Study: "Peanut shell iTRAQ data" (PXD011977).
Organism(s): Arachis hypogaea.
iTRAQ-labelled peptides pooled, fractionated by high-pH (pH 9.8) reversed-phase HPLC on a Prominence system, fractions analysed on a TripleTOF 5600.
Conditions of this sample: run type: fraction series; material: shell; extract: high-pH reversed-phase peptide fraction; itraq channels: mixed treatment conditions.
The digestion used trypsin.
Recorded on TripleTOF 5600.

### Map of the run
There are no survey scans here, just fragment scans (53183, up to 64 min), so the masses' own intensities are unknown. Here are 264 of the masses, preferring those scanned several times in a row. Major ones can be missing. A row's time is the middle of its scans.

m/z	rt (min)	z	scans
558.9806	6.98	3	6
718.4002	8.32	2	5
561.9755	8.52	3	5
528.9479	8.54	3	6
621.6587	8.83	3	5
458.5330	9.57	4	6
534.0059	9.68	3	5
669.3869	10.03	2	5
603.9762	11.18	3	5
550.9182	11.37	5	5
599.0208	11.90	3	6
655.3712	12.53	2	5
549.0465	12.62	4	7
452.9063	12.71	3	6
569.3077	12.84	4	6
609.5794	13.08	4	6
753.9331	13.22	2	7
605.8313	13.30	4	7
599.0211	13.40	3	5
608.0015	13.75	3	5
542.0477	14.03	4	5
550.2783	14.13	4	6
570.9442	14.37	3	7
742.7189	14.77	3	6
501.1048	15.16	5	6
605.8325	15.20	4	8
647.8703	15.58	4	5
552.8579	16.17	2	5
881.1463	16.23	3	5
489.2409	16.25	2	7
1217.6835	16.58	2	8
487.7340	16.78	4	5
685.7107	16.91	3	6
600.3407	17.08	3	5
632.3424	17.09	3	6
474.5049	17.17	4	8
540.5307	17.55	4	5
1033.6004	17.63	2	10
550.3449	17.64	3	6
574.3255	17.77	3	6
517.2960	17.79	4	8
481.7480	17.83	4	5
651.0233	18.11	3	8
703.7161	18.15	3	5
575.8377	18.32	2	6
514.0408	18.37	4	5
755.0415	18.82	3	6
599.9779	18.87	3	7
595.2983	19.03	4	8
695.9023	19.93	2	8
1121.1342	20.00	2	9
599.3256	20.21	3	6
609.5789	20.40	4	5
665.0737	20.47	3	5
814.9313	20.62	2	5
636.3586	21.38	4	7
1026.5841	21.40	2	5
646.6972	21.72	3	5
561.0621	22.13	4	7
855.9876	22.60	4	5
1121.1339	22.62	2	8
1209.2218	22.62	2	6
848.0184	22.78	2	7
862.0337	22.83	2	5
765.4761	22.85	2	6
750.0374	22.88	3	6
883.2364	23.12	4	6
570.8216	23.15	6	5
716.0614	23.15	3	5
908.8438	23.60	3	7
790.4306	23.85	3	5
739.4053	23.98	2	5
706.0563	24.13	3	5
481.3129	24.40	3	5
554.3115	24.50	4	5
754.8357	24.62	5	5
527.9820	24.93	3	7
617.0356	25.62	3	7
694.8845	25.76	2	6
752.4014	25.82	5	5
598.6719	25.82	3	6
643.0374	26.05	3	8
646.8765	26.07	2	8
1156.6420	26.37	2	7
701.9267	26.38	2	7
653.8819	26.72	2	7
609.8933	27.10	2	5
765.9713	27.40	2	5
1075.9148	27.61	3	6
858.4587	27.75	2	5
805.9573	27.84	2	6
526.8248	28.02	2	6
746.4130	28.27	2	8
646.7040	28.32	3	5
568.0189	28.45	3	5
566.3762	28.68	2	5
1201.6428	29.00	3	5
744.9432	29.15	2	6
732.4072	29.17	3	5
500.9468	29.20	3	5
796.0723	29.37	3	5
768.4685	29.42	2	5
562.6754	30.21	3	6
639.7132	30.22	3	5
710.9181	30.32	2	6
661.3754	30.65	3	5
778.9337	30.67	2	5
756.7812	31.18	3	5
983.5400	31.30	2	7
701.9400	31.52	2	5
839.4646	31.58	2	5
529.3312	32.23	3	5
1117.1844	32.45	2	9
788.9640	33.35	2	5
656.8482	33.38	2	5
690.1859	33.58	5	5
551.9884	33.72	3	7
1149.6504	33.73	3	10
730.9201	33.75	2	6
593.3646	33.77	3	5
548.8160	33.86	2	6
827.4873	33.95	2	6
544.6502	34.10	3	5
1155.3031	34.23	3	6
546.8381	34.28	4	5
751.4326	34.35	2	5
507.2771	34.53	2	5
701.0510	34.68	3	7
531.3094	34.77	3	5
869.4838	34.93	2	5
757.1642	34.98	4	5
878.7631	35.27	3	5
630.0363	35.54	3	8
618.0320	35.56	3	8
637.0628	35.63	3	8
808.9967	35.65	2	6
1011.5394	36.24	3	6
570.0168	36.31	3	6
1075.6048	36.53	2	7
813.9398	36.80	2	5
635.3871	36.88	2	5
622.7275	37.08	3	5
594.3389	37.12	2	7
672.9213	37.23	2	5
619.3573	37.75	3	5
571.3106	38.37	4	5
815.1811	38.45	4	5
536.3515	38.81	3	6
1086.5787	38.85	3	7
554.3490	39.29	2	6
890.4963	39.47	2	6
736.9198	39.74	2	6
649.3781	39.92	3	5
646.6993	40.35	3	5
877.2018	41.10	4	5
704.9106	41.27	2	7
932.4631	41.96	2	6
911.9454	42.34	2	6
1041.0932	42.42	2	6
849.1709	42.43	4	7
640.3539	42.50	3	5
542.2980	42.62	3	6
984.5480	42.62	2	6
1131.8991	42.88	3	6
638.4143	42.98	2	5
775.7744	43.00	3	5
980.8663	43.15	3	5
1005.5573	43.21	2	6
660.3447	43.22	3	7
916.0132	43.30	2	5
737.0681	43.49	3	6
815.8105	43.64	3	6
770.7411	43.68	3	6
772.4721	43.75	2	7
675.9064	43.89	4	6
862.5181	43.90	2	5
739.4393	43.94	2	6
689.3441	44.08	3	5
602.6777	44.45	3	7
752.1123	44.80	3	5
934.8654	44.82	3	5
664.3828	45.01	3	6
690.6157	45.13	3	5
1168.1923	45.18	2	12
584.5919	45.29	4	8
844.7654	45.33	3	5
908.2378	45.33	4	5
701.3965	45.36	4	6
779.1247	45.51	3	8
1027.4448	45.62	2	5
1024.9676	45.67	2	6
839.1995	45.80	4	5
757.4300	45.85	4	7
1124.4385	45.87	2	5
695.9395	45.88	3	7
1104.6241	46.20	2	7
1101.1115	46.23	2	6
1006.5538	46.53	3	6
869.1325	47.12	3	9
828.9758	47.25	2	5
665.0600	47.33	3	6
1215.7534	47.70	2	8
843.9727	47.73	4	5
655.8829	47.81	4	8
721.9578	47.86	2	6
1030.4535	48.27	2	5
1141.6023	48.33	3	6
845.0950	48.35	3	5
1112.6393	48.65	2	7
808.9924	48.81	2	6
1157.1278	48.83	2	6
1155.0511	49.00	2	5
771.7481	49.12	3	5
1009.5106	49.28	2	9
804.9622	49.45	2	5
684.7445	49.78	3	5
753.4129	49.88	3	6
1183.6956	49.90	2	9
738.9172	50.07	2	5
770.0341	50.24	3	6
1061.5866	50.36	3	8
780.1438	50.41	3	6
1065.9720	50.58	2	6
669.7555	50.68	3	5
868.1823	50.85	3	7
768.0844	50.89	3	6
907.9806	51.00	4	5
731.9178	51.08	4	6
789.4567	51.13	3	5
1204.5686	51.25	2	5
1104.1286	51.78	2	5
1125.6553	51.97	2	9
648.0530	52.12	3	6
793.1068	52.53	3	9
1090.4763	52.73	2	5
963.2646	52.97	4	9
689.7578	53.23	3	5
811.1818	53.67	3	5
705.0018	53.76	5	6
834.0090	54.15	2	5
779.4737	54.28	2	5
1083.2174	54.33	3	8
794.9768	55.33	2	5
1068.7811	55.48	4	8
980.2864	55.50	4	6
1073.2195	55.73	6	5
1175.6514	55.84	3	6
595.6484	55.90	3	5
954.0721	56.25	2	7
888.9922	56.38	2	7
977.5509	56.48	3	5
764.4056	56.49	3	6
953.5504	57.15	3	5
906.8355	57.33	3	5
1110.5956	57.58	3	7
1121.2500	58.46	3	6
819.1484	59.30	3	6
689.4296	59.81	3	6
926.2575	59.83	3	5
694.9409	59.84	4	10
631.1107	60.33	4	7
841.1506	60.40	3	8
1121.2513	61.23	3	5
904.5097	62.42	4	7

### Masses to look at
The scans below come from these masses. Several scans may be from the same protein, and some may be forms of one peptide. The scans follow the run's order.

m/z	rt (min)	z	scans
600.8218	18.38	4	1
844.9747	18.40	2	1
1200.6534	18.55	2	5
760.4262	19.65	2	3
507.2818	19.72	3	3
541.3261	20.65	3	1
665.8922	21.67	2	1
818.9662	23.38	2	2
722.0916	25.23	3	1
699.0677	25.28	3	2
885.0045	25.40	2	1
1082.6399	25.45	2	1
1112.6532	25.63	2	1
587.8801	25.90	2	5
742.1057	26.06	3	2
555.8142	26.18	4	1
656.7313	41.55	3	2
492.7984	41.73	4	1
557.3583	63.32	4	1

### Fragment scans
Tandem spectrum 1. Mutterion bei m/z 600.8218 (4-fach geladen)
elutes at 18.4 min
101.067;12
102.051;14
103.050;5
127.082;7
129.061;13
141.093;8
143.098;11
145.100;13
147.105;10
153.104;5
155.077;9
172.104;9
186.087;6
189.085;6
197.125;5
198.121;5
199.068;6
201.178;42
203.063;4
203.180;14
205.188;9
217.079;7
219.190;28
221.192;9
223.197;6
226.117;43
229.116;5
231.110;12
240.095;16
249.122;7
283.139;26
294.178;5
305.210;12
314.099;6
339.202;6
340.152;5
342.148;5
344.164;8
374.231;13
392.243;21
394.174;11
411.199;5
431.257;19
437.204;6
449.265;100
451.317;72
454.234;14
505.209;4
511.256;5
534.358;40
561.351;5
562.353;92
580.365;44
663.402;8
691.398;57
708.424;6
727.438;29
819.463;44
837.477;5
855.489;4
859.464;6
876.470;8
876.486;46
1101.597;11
Assignment: (+304.21)-SGIEQGPQIDSEQFEK(+304.21), confident, 99%
Interpreted peaks: 451.317 (y1), 580.365 (y2), 727.438 (y3), 855.489 (y4), 392.243 (b1), 449.265 (b2), 562.353 (b3), 691.398 (b4), 819.463 (b5), 876.470 (b6), 1101.597 (b8), 837.477 (y4-H2O), 431.257 (b2-H2O), 534.358 (a3), 663.402 (a4), 186.087 (QG internal), 283.139 (QGP internal), 339.202 (PQI internal), 411.199 (QGPQ internal), 454.234 (PQID internal)

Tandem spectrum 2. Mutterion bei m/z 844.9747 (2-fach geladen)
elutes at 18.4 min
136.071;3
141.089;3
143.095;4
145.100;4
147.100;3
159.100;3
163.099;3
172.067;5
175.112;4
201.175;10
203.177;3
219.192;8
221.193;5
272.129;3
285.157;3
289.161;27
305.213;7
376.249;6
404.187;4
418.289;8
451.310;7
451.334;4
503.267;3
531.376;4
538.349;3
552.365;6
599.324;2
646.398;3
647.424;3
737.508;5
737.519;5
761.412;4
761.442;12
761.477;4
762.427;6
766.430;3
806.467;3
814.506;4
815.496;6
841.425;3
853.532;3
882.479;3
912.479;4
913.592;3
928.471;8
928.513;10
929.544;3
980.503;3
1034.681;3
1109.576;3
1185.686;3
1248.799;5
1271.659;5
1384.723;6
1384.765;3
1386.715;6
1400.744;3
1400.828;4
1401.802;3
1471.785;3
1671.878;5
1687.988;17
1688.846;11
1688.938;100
Assignment: (+304.21)-LIDDPQTVVN(+0.98)NR, confident, 99%
Interpreted peaks: 289.161 (y2), 404.187 (y3), 503.267 (y4), 928.471 (y8), 418.289 (b1), 531.376 (b2), 646.398 (b3), 761.442 (b4), 1400.744 (b10), 272.129 (y2-NH3)

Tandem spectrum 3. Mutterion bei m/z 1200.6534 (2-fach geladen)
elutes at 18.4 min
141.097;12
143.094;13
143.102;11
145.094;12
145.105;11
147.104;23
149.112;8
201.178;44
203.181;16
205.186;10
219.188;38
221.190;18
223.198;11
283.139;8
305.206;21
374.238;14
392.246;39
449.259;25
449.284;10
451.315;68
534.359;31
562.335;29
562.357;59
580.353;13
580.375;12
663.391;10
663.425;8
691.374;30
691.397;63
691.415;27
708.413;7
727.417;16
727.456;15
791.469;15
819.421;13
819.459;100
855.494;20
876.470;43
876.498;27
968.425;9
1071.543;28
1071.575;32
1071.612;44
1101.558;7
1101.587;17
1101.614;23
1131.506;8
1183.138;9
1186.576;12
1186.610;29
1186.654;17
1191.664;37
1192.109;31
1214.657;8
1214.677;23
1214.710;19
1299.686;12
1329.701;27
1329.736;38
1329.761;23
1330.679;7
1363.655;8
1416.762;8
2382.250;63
Same neutral mass as scan 1, at another charge and at about the same time. Shared peaks include scan 1's b3, b4, b5, b6, b8, y1, y2 and y4.
Assignment: (+304.21)-SGIEQGPQIDSEQFEK(+304.21), confident, 99%
Interpreted peaks: 451.315 (y1), 580.353 (y2), 727.417 (y3), 855.494 (y4), 1071.575 (y6), 1186.576 (y7), 1299.686 (y8), 392.246 (b1), 449.259 (b2), 562.357 (b3), 691.397 (b4), 819.459 (b5), 876.470 (b6), 1101.587 (b8), 1214.677 (b9), 1329.701 (b10), 534.359 (a3), 1192.109 (p-NH3^2), 283.139 (QGP internal)

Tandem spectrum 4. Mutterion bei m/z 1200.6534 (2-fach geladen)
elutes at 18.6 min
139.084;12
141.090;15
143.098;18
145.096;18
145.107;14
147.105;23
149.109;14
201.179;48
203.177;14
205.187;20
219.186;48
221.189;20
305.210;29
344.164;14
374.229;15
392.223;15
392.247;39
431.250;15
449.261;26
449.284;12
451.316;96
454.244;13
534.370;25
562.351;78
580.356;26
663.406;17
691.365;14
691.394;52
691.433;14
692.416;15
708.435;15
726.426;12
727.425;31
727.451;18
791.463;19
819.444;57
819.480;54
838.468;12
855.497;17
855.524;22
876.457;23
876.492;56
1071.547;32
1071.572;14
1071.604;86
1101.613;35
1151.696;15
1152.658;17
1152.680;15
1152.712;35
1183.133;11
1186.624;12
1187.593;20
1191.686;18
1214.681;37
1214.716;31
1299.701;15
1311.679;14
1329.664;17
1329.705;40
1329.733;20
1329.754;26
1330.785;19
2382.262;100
Same precursor as scan 3 and at about the same time. Shared peaks include scan 3's b6, b9, b10, y1, y2, y3, y4 and y6.
Assignment: (+304.21)-SGIEQGPQIDSEQFEK(+304.21), confident, 99%
Interpreted peaks: 451.316 (y1), 580.356 (y2), 727.425 (y3), 855.497 (y4), 1071.572 (y6), 392.247 (b1), 449.261 (b2), 562.351 (b3), 691.394 (b4), 819.444 (b5), 876.457 (b6), 1214.681 (b9), 1329.705 (b10), 838.468 (y4-NH3), 431.250 (b2-H2O), 1311.679 (b10-H2O)

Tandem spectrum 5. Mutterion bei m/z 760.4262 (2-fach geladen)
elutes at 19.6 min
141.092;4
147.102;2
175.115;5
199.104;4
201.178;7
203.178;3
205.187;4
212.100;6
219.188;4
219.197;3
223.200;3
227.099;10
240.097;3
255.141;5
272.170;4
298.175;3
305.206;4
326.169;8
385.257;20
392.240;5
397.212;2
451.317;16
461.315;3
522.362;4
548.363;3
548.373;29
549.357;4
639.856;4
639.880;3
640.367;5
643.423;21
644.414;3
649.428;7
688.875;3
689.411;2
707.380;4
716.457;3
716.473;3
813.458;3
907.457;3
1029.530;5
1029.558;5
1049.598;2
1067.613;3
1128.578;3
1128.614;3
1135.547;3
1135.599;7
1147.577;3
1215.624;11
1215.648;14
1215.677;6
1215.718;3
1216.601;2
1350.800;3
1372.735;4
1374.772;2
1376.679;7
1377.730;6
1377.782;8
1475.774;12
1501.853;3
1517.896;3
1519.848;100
Assignment: (+304.21)-SVSEAELDLPR, probable, 90%
Interpreted peaks: 175.115 (y1), 272.170 (y2), 385.257 (y3), 813.458 (y7), 1029.530 (y9), 1128.578 (y10), 392.240 (b1), 707.380 (b4), 907.457 (b6), 1135.599 (b8), 255.141 (y2-NH3), 298.175 (y5-H2O^2)

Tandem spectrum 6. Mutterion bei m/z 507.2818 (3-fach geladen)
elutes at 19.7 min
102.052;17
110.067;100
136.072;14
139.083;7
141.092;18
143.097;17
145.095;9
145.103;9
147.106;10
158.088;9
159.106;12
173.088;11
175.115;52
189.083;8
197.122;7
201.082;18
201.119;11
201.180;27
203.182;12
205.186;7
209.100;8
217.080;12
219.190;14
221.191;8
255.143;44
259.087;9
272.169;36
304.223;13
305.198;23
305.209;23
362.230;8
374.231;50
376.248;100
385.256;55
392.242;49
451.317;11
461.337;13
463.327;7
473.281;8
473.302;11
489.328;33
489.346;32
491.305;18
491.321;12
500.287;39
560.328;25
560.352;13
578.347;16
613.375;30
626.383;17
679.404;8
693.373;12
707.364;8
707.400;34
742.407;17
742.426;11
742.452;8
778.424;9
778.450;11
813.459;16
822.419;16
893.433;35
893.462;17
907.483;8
Same neutral mass as scan 5, in a different charge state and at about the same time. Recurring here: that scan's b1, y2, y3 and y7.
Assignment: (+304.21)-SVSEAELDLPR, confident, 99%
Interpreted peaks: 272.169 (y2), 385.256 (y3), 500.287 (y4), 613.375 (y5), 742.407 (y6), 813.459 (y7), 392.242 (b1), 491.321 (b2), 578.347 (b3), 707.400 (b4), 778.424 (b5), 907.483 (b6), 255.143 (y2-NH3), 473.302 (b2-H2O), 560.328 (b3-H2O), 463.327 (a2)

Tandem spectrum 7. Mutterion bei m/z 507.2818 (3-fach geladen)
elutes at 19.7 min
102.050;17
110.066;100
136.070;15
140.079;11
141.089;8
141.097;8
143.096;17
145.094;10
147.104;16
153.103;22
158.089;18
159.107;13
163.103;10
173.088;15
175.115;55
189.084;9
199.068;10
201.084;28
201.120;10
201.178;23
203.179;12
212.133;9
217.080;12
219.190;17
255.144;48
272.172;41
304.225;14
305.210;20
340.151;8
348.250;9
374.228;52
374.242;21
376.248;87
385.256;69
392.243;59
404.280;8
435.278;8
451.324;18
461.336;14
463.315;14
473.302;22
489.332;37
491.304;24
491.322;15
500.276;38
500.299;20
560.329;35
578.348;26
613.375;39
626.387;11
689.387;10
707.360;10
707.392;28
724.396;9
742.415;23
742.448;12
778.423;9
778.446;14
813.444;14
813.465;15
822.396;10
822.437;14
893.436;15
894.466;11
Same precursor as scan 6 and at about the same time. Shared peaks include scan 6's b4, b5, y2, y3, y4, y5, y6 and y7.
Assignment: (+304.21)-SVSEAELDLPR, confident, 99%
Interpreted peaks: 272.172 (y2), 385.256 (y3), 500.276 (y4), 613.375 (y5), 742.415 (y6), 813.444 (y7), 392.243 (b1), 491.322 (b2), 578.348 (b3), 707.392 (b4), 778.423 (b5), 255.144 (y2-NH3), 724.396 (y6-H2O), 473.302 (b2-H2O), 560.329 (b3-H2O), 689.387 (b4-H2O), 463.315 (a2)

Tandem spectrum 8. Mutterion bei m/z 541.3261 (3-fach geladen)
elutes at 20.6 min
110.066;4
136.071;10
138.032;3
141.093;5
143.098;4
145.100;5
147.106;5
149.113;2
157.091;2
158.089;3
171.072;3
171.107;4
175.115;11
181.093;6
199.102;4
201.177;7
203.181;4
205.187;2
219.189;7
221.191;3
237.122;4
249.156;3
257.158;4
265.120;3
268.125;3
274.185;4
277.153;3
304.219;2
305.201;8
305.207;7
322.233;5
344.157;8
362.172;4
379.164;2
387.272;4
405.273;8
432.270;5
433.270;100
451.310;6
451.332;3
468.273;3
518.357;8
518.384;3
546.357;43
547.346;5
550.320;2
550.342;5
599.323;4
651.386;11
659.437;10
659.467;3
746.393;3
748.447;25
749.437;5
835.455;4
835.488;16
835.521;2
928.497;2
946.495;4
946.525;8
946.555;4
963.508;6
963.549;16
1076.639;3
Assignment: (+304.21)-QIIQSPTYIVR, confident, 99%
Interpreted peaks: 274.185 (y2), 387.272 (y3), 550.342 (y4), 651.386 (y5), 748.447 (y6), 835.455 (y7), 963.508 (y8), 433.270 (b1), 546.357 (b2), 659.437 (b3), 257.158 (y2-NH3), 946.495 (y8-NH3), 405.273 (a1), 518.357 (a2), 237.122 (TY-CO internal), 265.120 (TY internal), 277.153 (YI internal), 344.157 (PTY-H2O internal), 362.172 (PTY internal)

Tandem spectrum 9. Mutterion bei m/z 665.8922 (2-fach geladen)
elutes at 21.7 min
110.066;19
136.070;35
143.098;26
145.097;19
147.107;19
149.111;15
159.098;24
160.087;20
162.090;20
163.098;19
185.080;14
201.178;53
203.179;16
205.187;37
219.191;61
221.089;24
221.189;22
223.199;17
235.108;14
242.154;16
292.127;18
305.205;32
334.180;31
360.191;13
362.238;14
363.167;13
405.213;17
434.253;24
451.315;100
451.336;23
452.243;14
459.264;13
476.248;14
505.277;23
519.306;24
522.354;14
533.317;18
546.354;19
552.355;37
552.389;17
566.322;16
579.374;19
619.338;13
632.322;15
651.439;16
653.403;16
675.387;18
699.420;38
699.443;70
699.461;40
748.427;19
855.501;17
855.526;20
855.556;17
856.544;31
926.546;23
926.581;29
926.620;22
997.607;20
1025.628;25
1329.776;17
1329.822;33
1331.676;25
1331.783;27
Assignment: YGLAAGVFTK(+304.21), confident, 99%
Interpreted peaks: 451.315 (y1), 552.355 (y2), 699.443 (y3), 855.526 (y5), 926.546 (y6), 997.607 (y7), 221.089 (b2), 334.180 (b3), 405.213 (b4), 476.248 (b5)

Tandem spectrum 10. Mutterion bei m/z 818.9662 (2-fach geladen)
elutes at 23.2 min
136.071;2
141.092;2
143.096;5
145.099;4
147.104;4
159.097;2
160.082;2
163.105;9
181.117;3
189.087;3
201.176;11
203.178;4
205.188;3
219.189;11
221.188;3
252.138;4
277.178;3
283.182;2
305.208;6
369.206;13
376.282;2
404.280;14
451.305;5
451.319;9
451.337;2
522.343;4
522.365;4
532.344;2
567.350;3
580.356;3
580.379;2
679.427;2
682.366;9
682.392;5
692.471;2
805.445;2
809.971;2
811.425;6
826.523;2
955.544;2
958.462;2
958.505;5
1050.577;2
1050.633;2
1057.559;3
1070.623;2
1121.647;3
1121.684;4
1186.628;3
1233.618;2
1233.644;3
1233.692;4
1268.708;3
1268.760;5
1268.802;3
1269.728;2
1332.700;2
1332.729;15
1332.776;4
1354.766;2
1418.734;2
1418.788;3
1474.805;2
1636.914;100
Assignment: (+304.21)-VYDEFVEK(+304.21), confident, 99%
Interpreted peaks: 451.319 (y1), 580.356 (y2), 679.427 (y3), 955.544 (y5), 1233.618 (y7), 404.280 (b1), 567.350 (b2), 682.366 (b3), 811.425 (b4), 1057.559 (b6), 376.282 (a1), 1636.914 (p)

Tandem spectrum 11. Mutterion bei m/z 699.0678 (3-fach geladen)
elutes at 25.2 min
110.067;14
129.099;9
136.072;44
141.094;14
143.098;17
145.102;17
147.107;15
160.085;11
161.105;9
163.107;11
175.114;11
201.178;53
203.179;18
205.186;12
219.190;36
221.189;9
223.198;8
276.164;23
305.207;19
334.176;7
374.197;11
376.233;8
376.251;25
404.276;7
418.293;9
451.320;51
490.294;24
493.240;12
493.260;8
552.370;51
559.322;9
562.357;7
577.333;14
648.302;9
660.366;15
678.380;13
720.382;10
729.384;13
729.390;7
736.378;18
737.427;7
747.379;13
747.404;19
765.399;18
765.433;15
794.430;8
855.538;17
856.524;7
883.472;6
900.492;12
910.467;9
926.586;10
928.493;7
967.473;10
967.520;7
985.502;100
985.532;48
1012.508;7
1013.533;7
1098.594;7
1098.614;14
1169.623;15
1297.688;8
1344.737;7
Against scan 9, the neutral mass is about 764.41 Da heavier. Recurring here: scan 9's y1 and y5. Moved by the same mass: scan 9's b2 to 985.502 (b7 here), b3 to 1098.594 (b8 here), b4 to 1169.623 (b9 here).
Assignment: (+304.21)-ANSTSYGLAAGVFTK(+304.21), confident, 99%
Interpreted peaks: 451.320 (y1), 552.370 (y2), 855.538 (y5), 926.586 (y6), 376.251 (b1), 490.294 (b2), 577.333 (b3), 678.380 (b4), 765.399 (b5), 928.493 (b6), 985.502 (b7), 1098.594 (b8), 1169.623 (b9), 1297.688 (b11), 794.430 (y13-H2O^2), 559.322 (b3-H2O), 660.366 (b4-H2O), 747.404 (b5-H2O), 910.467 (b6-H2O), 967.473 (b7-H2O)

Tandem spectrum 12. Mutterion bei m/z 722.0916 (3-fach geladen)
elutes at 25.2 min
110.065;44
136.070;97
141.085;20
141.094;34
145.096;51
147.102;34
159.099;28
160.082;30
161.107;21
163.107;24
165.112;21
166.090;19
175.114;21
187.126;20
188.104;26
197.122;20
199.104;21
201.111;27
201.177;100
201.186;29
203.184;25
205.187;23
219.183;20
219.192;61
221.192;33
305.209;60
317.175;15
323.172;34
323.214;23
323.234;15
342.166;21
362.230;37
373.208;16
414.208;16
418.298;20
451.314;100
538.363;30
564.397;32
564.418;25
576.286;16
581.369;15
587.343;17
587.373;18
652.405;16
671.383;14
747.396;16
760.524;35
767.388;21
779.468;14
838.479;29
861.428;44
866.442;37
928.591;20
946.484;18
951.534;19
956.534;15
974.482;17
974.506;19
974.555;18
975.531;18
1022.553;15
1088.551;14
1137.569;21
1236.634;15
Assignment: (+304.21)-GPQC(+57.02)NLYVPAPVLK(+304.21), confident, 99%
Interpreted peaks: 451.314 (y1), 564.397 (y2), 760.524 (y4), 362.230 (b1), 587.343 (b3), 861.428 (b5), 974.506 (b6), 1137.569 (b7), 1236.634 (b8), 587.373 (y8-NH3^2)

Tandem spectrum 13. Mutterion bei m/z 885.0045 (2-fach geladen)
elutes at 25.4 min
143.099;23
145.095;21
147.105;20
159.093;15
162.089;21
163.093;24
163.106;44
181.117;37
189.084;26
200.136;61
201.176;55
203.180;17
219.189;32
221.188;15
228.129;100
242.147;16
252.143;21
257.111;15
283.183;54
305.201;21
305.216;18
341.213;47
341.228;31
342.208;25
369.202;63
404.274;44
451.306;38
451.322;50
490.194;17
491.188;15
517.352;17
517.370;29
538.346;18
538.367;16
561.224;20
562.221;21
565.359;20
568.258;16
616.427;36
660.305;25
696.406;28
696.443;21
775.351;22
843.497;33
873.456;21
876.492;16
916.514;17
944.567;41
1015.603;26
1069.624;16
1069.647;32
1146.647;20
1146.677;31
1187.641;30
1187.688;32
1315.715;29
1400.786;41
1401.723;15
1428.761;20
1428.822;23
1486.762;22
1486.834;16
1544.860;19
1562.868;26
Assignment: none found

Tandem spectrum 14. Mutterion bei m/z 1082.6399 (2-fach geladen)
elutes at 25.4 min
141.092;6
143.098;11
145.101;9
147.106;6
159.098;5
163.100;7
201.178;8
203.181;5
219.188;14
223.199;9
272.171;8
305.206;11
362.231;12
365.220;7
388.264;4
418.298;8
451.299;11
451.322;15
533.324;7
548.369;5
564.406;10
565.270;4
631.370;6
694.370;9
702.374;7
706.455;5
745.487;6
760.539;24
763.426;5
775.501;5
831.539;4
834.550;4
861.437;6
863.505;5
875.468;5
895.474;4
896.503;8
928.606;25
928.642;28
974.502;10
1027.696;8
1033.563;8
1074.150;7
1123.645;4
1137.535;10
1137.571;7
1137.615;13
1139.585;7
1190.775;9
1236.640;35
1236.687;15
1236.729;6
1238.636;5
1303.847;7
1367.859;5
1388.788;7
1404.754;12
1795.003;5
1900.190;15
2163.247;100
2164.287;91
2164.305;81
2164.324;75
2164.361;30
The same neutral mass as scan 12, in a different charge state and at about the same time. Shared peaks include that scan's b1, b5, b6, b7, b8, y1, y2 and y4.
Assignment: (+304.21)-GPQC(+57.02)NLYVPAPVLK(+304.21), confident, 99%
Interpreted peaks: 451.322 (y1), 564.406 (y2), 760.539 (y4), 928.606 (y6), 1027.696 (y7), 1190.775 (y8), 1303.847 (y9), 362.231 (b1), 861.437 (b5), 974.502 (b6), 1137.571 (b7), 1236.640 (b8), 1404.754 (b10)

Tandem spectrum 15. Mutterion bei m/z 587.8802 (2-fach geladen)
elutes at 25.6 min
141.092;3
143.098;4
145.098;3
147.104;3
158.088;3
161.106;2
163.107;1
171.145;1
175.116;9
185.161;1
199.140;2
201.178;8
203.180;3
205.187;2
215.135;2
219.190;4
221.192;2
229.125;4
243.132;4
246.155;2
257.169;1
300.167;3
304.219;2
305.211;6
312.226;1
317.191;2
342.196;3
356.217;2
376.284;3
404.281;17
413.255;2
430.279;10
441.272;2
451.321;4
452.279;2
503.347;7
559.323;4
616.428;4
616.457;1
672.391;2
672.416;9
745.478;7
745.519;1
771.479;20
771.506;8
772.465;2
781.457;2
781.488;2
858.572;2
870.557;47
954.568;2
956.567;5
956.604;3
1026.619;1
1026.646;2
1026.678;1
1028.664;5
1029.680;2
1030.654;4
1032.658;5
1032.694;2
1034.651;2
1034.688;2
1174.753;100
Assignment: (+304.21)-VVLELAAR, confident, 99%
Interpreted peaks: 175.116 (y1), 246.155 (y2), 317.191 (y3), 430.279 (y4), 559.323 (y5), 672.416 (y6), 771.479 (y7), 404.281 (b1), 503.347 (b2), 616.428 (b3), 745.478 (b4), 858.572 (b5), 229.125 (y2-NH3), 300.167 (y3-NH3), 413.255 (y4-NH3), 376.284 (a1), 1174.753 (p), 356.217 (LEL internal), 305.211 (cleaved tag)

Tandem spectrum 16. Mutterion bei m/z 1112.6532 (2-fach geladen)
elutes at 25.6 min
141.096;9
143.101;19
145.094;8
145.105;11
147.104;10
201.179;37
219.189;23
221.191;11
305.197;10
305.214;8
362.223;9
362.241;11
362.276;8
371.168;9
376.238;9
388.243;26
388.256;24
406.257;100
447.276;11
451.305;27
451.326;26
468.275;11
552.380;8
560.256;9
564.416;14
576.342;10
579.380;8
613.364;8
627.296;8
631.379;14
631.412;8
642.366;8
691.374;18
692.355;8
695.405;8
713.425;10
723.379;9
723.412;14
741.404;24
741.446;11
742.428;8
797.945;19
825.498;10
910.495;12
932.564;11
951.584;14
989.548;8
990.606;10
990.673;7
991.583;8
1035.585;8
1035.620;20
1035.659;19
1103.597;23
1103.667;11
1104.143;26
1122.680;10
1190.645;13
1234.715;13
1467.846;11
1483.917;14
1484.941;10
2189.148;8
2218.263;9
Assignment: (+304.21)-YSSVPLPSVPSNIQK(+304.21), probable, 90%
Interpreted peaks: 451.326 (y1), 579.380 (y2), 990.606 (y6), 742.428 (y11^2), 468.275 (b1), 741.404 (b4), 1234.715 (b9), 723.412 (b4-H2O), 1104.143 (p-NH3^2), 305.214 (cleaved tag)

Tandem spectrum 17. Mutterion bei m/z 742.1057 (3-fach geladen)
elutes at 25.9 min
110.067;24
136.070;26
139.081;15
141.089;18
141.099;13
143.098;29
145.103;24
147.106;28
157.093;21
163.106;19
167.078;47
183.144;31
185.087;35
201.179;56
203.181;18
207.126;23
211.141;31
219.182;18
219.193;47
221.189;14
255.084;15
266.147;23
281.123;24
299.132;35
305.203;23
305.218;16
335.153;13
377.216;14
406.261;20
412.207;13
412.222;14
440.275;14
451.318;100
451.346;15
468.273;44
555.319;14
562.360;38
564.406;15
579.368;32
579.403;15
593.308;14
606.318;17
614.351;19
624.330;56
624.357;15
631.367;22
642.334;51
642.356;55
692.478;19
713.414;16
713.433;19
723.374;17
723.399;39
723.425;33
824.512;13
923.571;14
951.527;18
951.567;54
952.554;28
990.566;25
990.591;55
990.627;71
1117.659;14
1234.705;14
The same neutral mass as scan 16, at another charge and at about the same time. Shared peaks include that scan's b1, b9, y1, y2 and y6.
Assignment: (+304.21)-YSSVPLPSVPSNIQK(+304.21), confident, 99%
Interpreted peaks: 451.318 (y1), 579.368 (y2), 990.591 (y6), 468.273 (b1), 555.319 (b2), 642.334 (b3), 951.527 (b6), 1234.705 (b9), 562.360 (y2-NH3), 624.330 (b3-H2O), 723.399 (b4-H2O), 440.275 (a1), 614.351 (a3), 281.123 (PSN-H2O internal), 299.132 (PSN internal)

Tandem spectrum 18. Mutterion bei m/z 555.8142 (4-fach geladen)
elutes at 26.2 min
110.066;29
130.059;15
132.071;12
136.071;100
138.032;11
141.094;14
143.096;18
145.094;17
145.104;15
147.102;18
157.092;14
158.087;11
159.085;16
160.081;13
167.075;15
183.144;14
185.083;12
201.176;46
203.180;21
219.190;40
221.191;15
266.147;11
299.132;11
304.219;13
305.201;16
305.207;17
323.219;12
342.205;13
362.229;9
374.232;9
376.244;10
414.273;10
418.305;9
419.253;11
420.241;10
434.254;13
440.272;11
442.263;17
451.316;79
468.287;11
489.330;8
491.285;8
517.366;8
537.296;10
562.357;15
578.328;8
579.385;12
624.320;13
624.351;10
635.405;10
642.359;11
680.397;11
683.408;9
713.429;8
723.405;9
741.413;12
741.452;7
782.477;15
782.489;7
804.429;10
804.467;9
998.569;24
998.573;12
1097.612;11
Assignment: (+304.21)-HIQVSEVFYYAQK(+304.21), confident, 99%
Interpreted peaks: 451.316 (y1), 579.385 (y2), 442.263 (b1), 683.408 (b3), 342.205 (b3^2), 782.477 (b4), 998.569 (b6), 1097.612 (b7), 562.357 (y2-NH3), 414.273 (a1)

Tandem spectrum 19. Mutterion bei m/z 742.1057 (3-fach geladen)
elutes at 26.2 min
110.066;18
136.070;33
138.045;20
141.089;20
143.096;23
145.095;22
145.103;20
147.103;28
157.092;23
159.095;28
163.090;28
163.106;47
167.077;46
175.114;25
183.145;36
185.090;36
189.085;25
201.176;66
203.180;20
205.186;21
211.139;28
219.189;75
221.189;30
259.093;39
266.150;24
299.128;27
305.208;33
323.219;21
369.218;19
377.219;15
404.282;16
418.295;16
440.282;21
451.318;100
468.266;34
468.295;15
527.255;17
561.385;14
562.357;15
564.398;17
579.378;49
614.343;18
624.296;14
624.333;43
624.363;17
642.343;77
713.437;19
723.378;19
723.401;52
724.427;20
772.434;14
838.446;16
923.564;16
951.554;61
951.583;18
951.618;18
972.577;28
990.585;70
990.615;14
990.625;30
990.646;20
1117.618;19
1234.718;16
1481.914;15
The same precursor as scan 17 and at about the same time. The peaks in common include scan 17's b3, b9, y1, y2 and y6.
Assignment: (+304.21)-YSSVPLPSVPSNIQK(+304.21), probable, 90%
Interpreted peaks: 451.318 (y1), 579.378 (y2), 990.585 (y6), 642.343 (b3), 838.446 (b5), 951.554 (b6), 1234.718 (b9), 562.357 (y2-NH3), 972.577 (y6-H2O), 624.333 (b3-H2O), 723.401 (b4-H2O), 1117.618 (b8-H2O), 440.282 (a1), 614.343 (a3)

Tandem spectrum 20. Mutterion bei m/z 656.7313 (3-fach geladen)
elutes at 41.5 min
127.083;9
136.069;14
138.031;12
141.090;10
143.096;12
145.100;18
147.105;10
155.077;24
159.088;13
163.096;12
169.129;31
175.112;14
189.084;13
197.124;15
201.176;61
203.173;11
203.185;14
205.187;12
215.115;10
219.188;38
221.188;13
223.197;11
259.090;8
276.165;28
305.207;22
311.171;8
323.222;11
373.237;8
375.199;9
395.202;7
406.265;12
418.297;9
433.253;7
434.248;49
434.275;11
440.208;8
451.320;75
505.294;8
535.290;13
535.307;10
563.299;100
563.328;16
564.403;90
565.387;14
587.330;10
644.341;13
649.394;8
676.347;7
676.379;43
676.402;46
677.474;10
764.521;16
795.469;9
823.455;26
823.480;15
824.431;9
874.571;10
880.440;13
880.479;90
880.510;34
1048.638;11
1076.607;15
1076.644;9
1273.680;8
Assignment: (+304.21)-EEIFGPVQSILK(+304.21), confident, 99%
Interpreted peaks: 451.320 (y1), 564.403 (y2), 677.474 (y3), 764.521 (y4), 434.248 (b1), 563.299 (b2), 676.379 (b3), 823.455 (b4), 880.479 (b5), 1076.607 (b7), 874.571 (y5-H2O), 1273.680 (b9-H2O), 406.265 (a1), 535.307 (a2)

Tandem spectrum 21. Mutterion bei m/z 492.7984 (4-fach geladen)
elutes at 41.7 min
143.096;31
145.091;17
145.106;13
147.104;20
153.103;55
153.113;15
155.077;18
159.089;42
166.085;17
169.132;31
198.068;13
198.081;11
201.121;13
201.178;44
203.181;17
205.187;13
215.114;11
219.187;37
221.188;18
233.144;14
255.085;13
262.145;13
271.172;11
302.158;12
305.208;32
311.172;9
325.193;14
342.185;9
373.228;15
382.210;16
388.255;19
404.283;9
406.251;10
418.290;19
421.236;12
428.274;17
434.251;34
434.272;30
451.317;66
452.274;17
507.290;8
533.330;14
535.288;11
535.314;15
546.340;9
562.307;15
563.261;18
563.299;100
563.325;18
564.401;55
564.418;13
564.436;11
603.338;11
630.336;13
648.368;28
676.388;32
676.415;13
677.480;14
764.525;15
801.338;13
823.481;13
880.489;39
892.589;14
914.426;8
Same neutral mass as scan 20, at another charge and at about the same time. Shared peaks include that scan's b1, b2, b3, b5, y1, y2, y3 and y4.
Assignment: (+304.21)-EEIFGPVQSILK(+304.21), confident, 99%
Interpreted peaks: 451.317 (y1), 564.401 (y2), 677.480 (y3), 764.525 (y4), 892.589 (y5), 434.251 (b1), 563.299 (b2), 676.388 (b3), 880.489 (b5), 382.210 (GPVQ internal)

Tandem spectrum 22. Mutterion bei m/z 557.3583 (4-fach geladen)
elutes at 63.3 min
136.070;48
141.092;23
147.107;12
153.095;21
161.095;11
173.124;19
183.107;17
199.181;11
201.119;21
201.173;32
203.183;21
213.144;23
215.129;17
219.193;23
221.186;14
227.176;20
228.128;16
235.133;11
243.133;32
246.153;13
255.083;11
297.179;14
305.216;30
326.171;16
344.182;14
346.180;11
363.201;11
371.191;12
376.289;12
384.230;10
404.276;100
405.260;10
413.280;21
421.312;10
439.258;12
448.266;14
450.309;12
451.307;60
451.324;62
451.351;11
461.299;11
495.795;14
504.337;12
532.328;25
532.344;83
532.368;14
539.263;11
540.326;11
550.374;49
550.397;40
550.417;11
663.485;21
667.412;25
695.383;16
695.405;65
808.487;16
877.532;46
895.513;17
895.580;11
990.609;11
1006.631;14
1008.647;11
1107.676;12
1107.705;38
Assignment: (+304.21)-VQYLSLVLLETIVK(+304.21), confident, 99%
Interpreted peaks: 451.324 (y1), 550.397 (y2), 1006.631 (y6), 404.276 (b1), 532.344 (b2), 695.405 (b3), 808.487 (b4), 895.513 (b5), 1107.676 (b7), 990.609 (b6-H2O), 376.289 (a1), 504.337 (a2), 667.412 (a3), 326.171 (LET-H2O internal), 344.182 (LET internal), 413.280 (LSLV internal)

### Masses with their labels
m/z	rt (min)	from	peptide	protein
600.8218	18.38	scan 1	(+304.21)-SGIEQGPQIDSEQFEK(+304.21)	aldehyde dehydrogenase (NAD(+)) (A0A444ZVP7)
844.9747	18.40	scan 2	(+304.21)-LIDDPQTVVN(+0.98)NR	VHS domain-containing protein (A0A445D6X5)
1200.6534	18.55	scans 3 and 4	(+304.21)-SGIEQGPQIDSEQFEK(+304.21)	aldehyde dehydrogenase (NAD(+)) (A0A444ZVP7)
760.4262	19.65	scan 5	(+304.21)-SVSEAELDLPR	VHS domain-containing protein (A0A445D6X5)
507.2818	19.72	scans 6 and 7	(+304.21)-SVSEAELDLPR	VHS domain-containing protein (A0A445D6X5)
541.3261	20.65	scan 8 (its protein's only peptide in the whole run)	(+304.21)-QIIQSPTYIVR	Peptidase A1 domain-containing protein (A0A444XAD6) (rests on one peptide)
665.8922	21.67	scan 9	YGLAAGVFTK(+304.21)	aldehyde dehydrogenase (NAD(+)) (A0A444ZVP7)
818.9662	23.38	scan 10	(+304.21)-VYDEFVEK(+304.21)	aldehyde dehydrogenase (NAD(+)) (A0A444ZVP7)
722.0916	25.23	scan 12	(+304.21)-GPQC(+57.02)NLYVPAPVLK(+304.21)	Beta-galactosidase (A0A444Y8S4)
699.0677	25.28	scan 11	(+304.21)-ANSTSYGLAAGVFTK(+304.21)	a variant or close relative of aldehyde dehydrogenase (NAD(+)) (A0A444ZVP7)
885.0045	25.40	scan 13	unassigned	-
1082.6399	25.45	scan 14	(+304.21)-GPQC(+57.02)NLYVPAPVLK(+304.21)	Beta-galactosidase (A0A444Y8S4)
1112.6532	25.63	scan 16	(+304.21)-YSSVPLPSVPSNIQK(+304.21)	Beta-galactosidase (A0A444Y8S4)
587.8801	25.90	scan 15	(+304.21)-VVLELAAR	aldehyde dehydrogenase (NAD(+)) (A0A444ZVP7)
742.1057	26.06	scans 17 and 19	(+304.21)-YSSVPLPSVPSNIQK(+304.21)	Beta-galactosidase (A0A444Y8S4)
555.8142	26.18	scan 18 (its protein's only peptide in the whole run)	(+304.21)-HIQVSEVFYYAQK(+304.21)	Mitochondrial Rho GTPase (A0A6B9V6X6) (rests on one peptide)
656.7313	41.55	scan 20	(+304.21)-EEIFGPVQSILK(+304.21)	aldehyde dehydrogenase (NAD(+)) (A0A444ZVP7)
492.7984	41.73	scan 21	(+304.21)-EEIFGPVQSILK(+304.21)	aldehyde dehydrogenase (NAD(+)) (A0A444ZVP7)
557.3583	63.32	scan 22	(+304.21)-VQYLSLVLLETIVK(+304.21)	VHS domain-containing protein (A0A445D6X5)

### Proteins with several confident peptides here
- Scans 1, 3, 4, 9, 10, 11, 15, 20 and 21: 6 peptides of aldehyde dehydrogenase (NAD(+)) (Ahy_B03g062736, A0A444ZVP7) or of its close relatives.
- Scans 2, 5, 6, 7 and 22: 3 peptides of VHS domain-containing protein (Ahy_A05g024876, A0A445D6X5). These scans cover residues 140-153, 174-185 and 239-249 of its 532 residues.
- Scans 12, 14, 16, 17 and 19: 2 peptides of Beta-galactosidase (Ahy_B08g094380, A0A444Y8S4). These scans cover residues 404-418 and 652-665 of its 705 residues.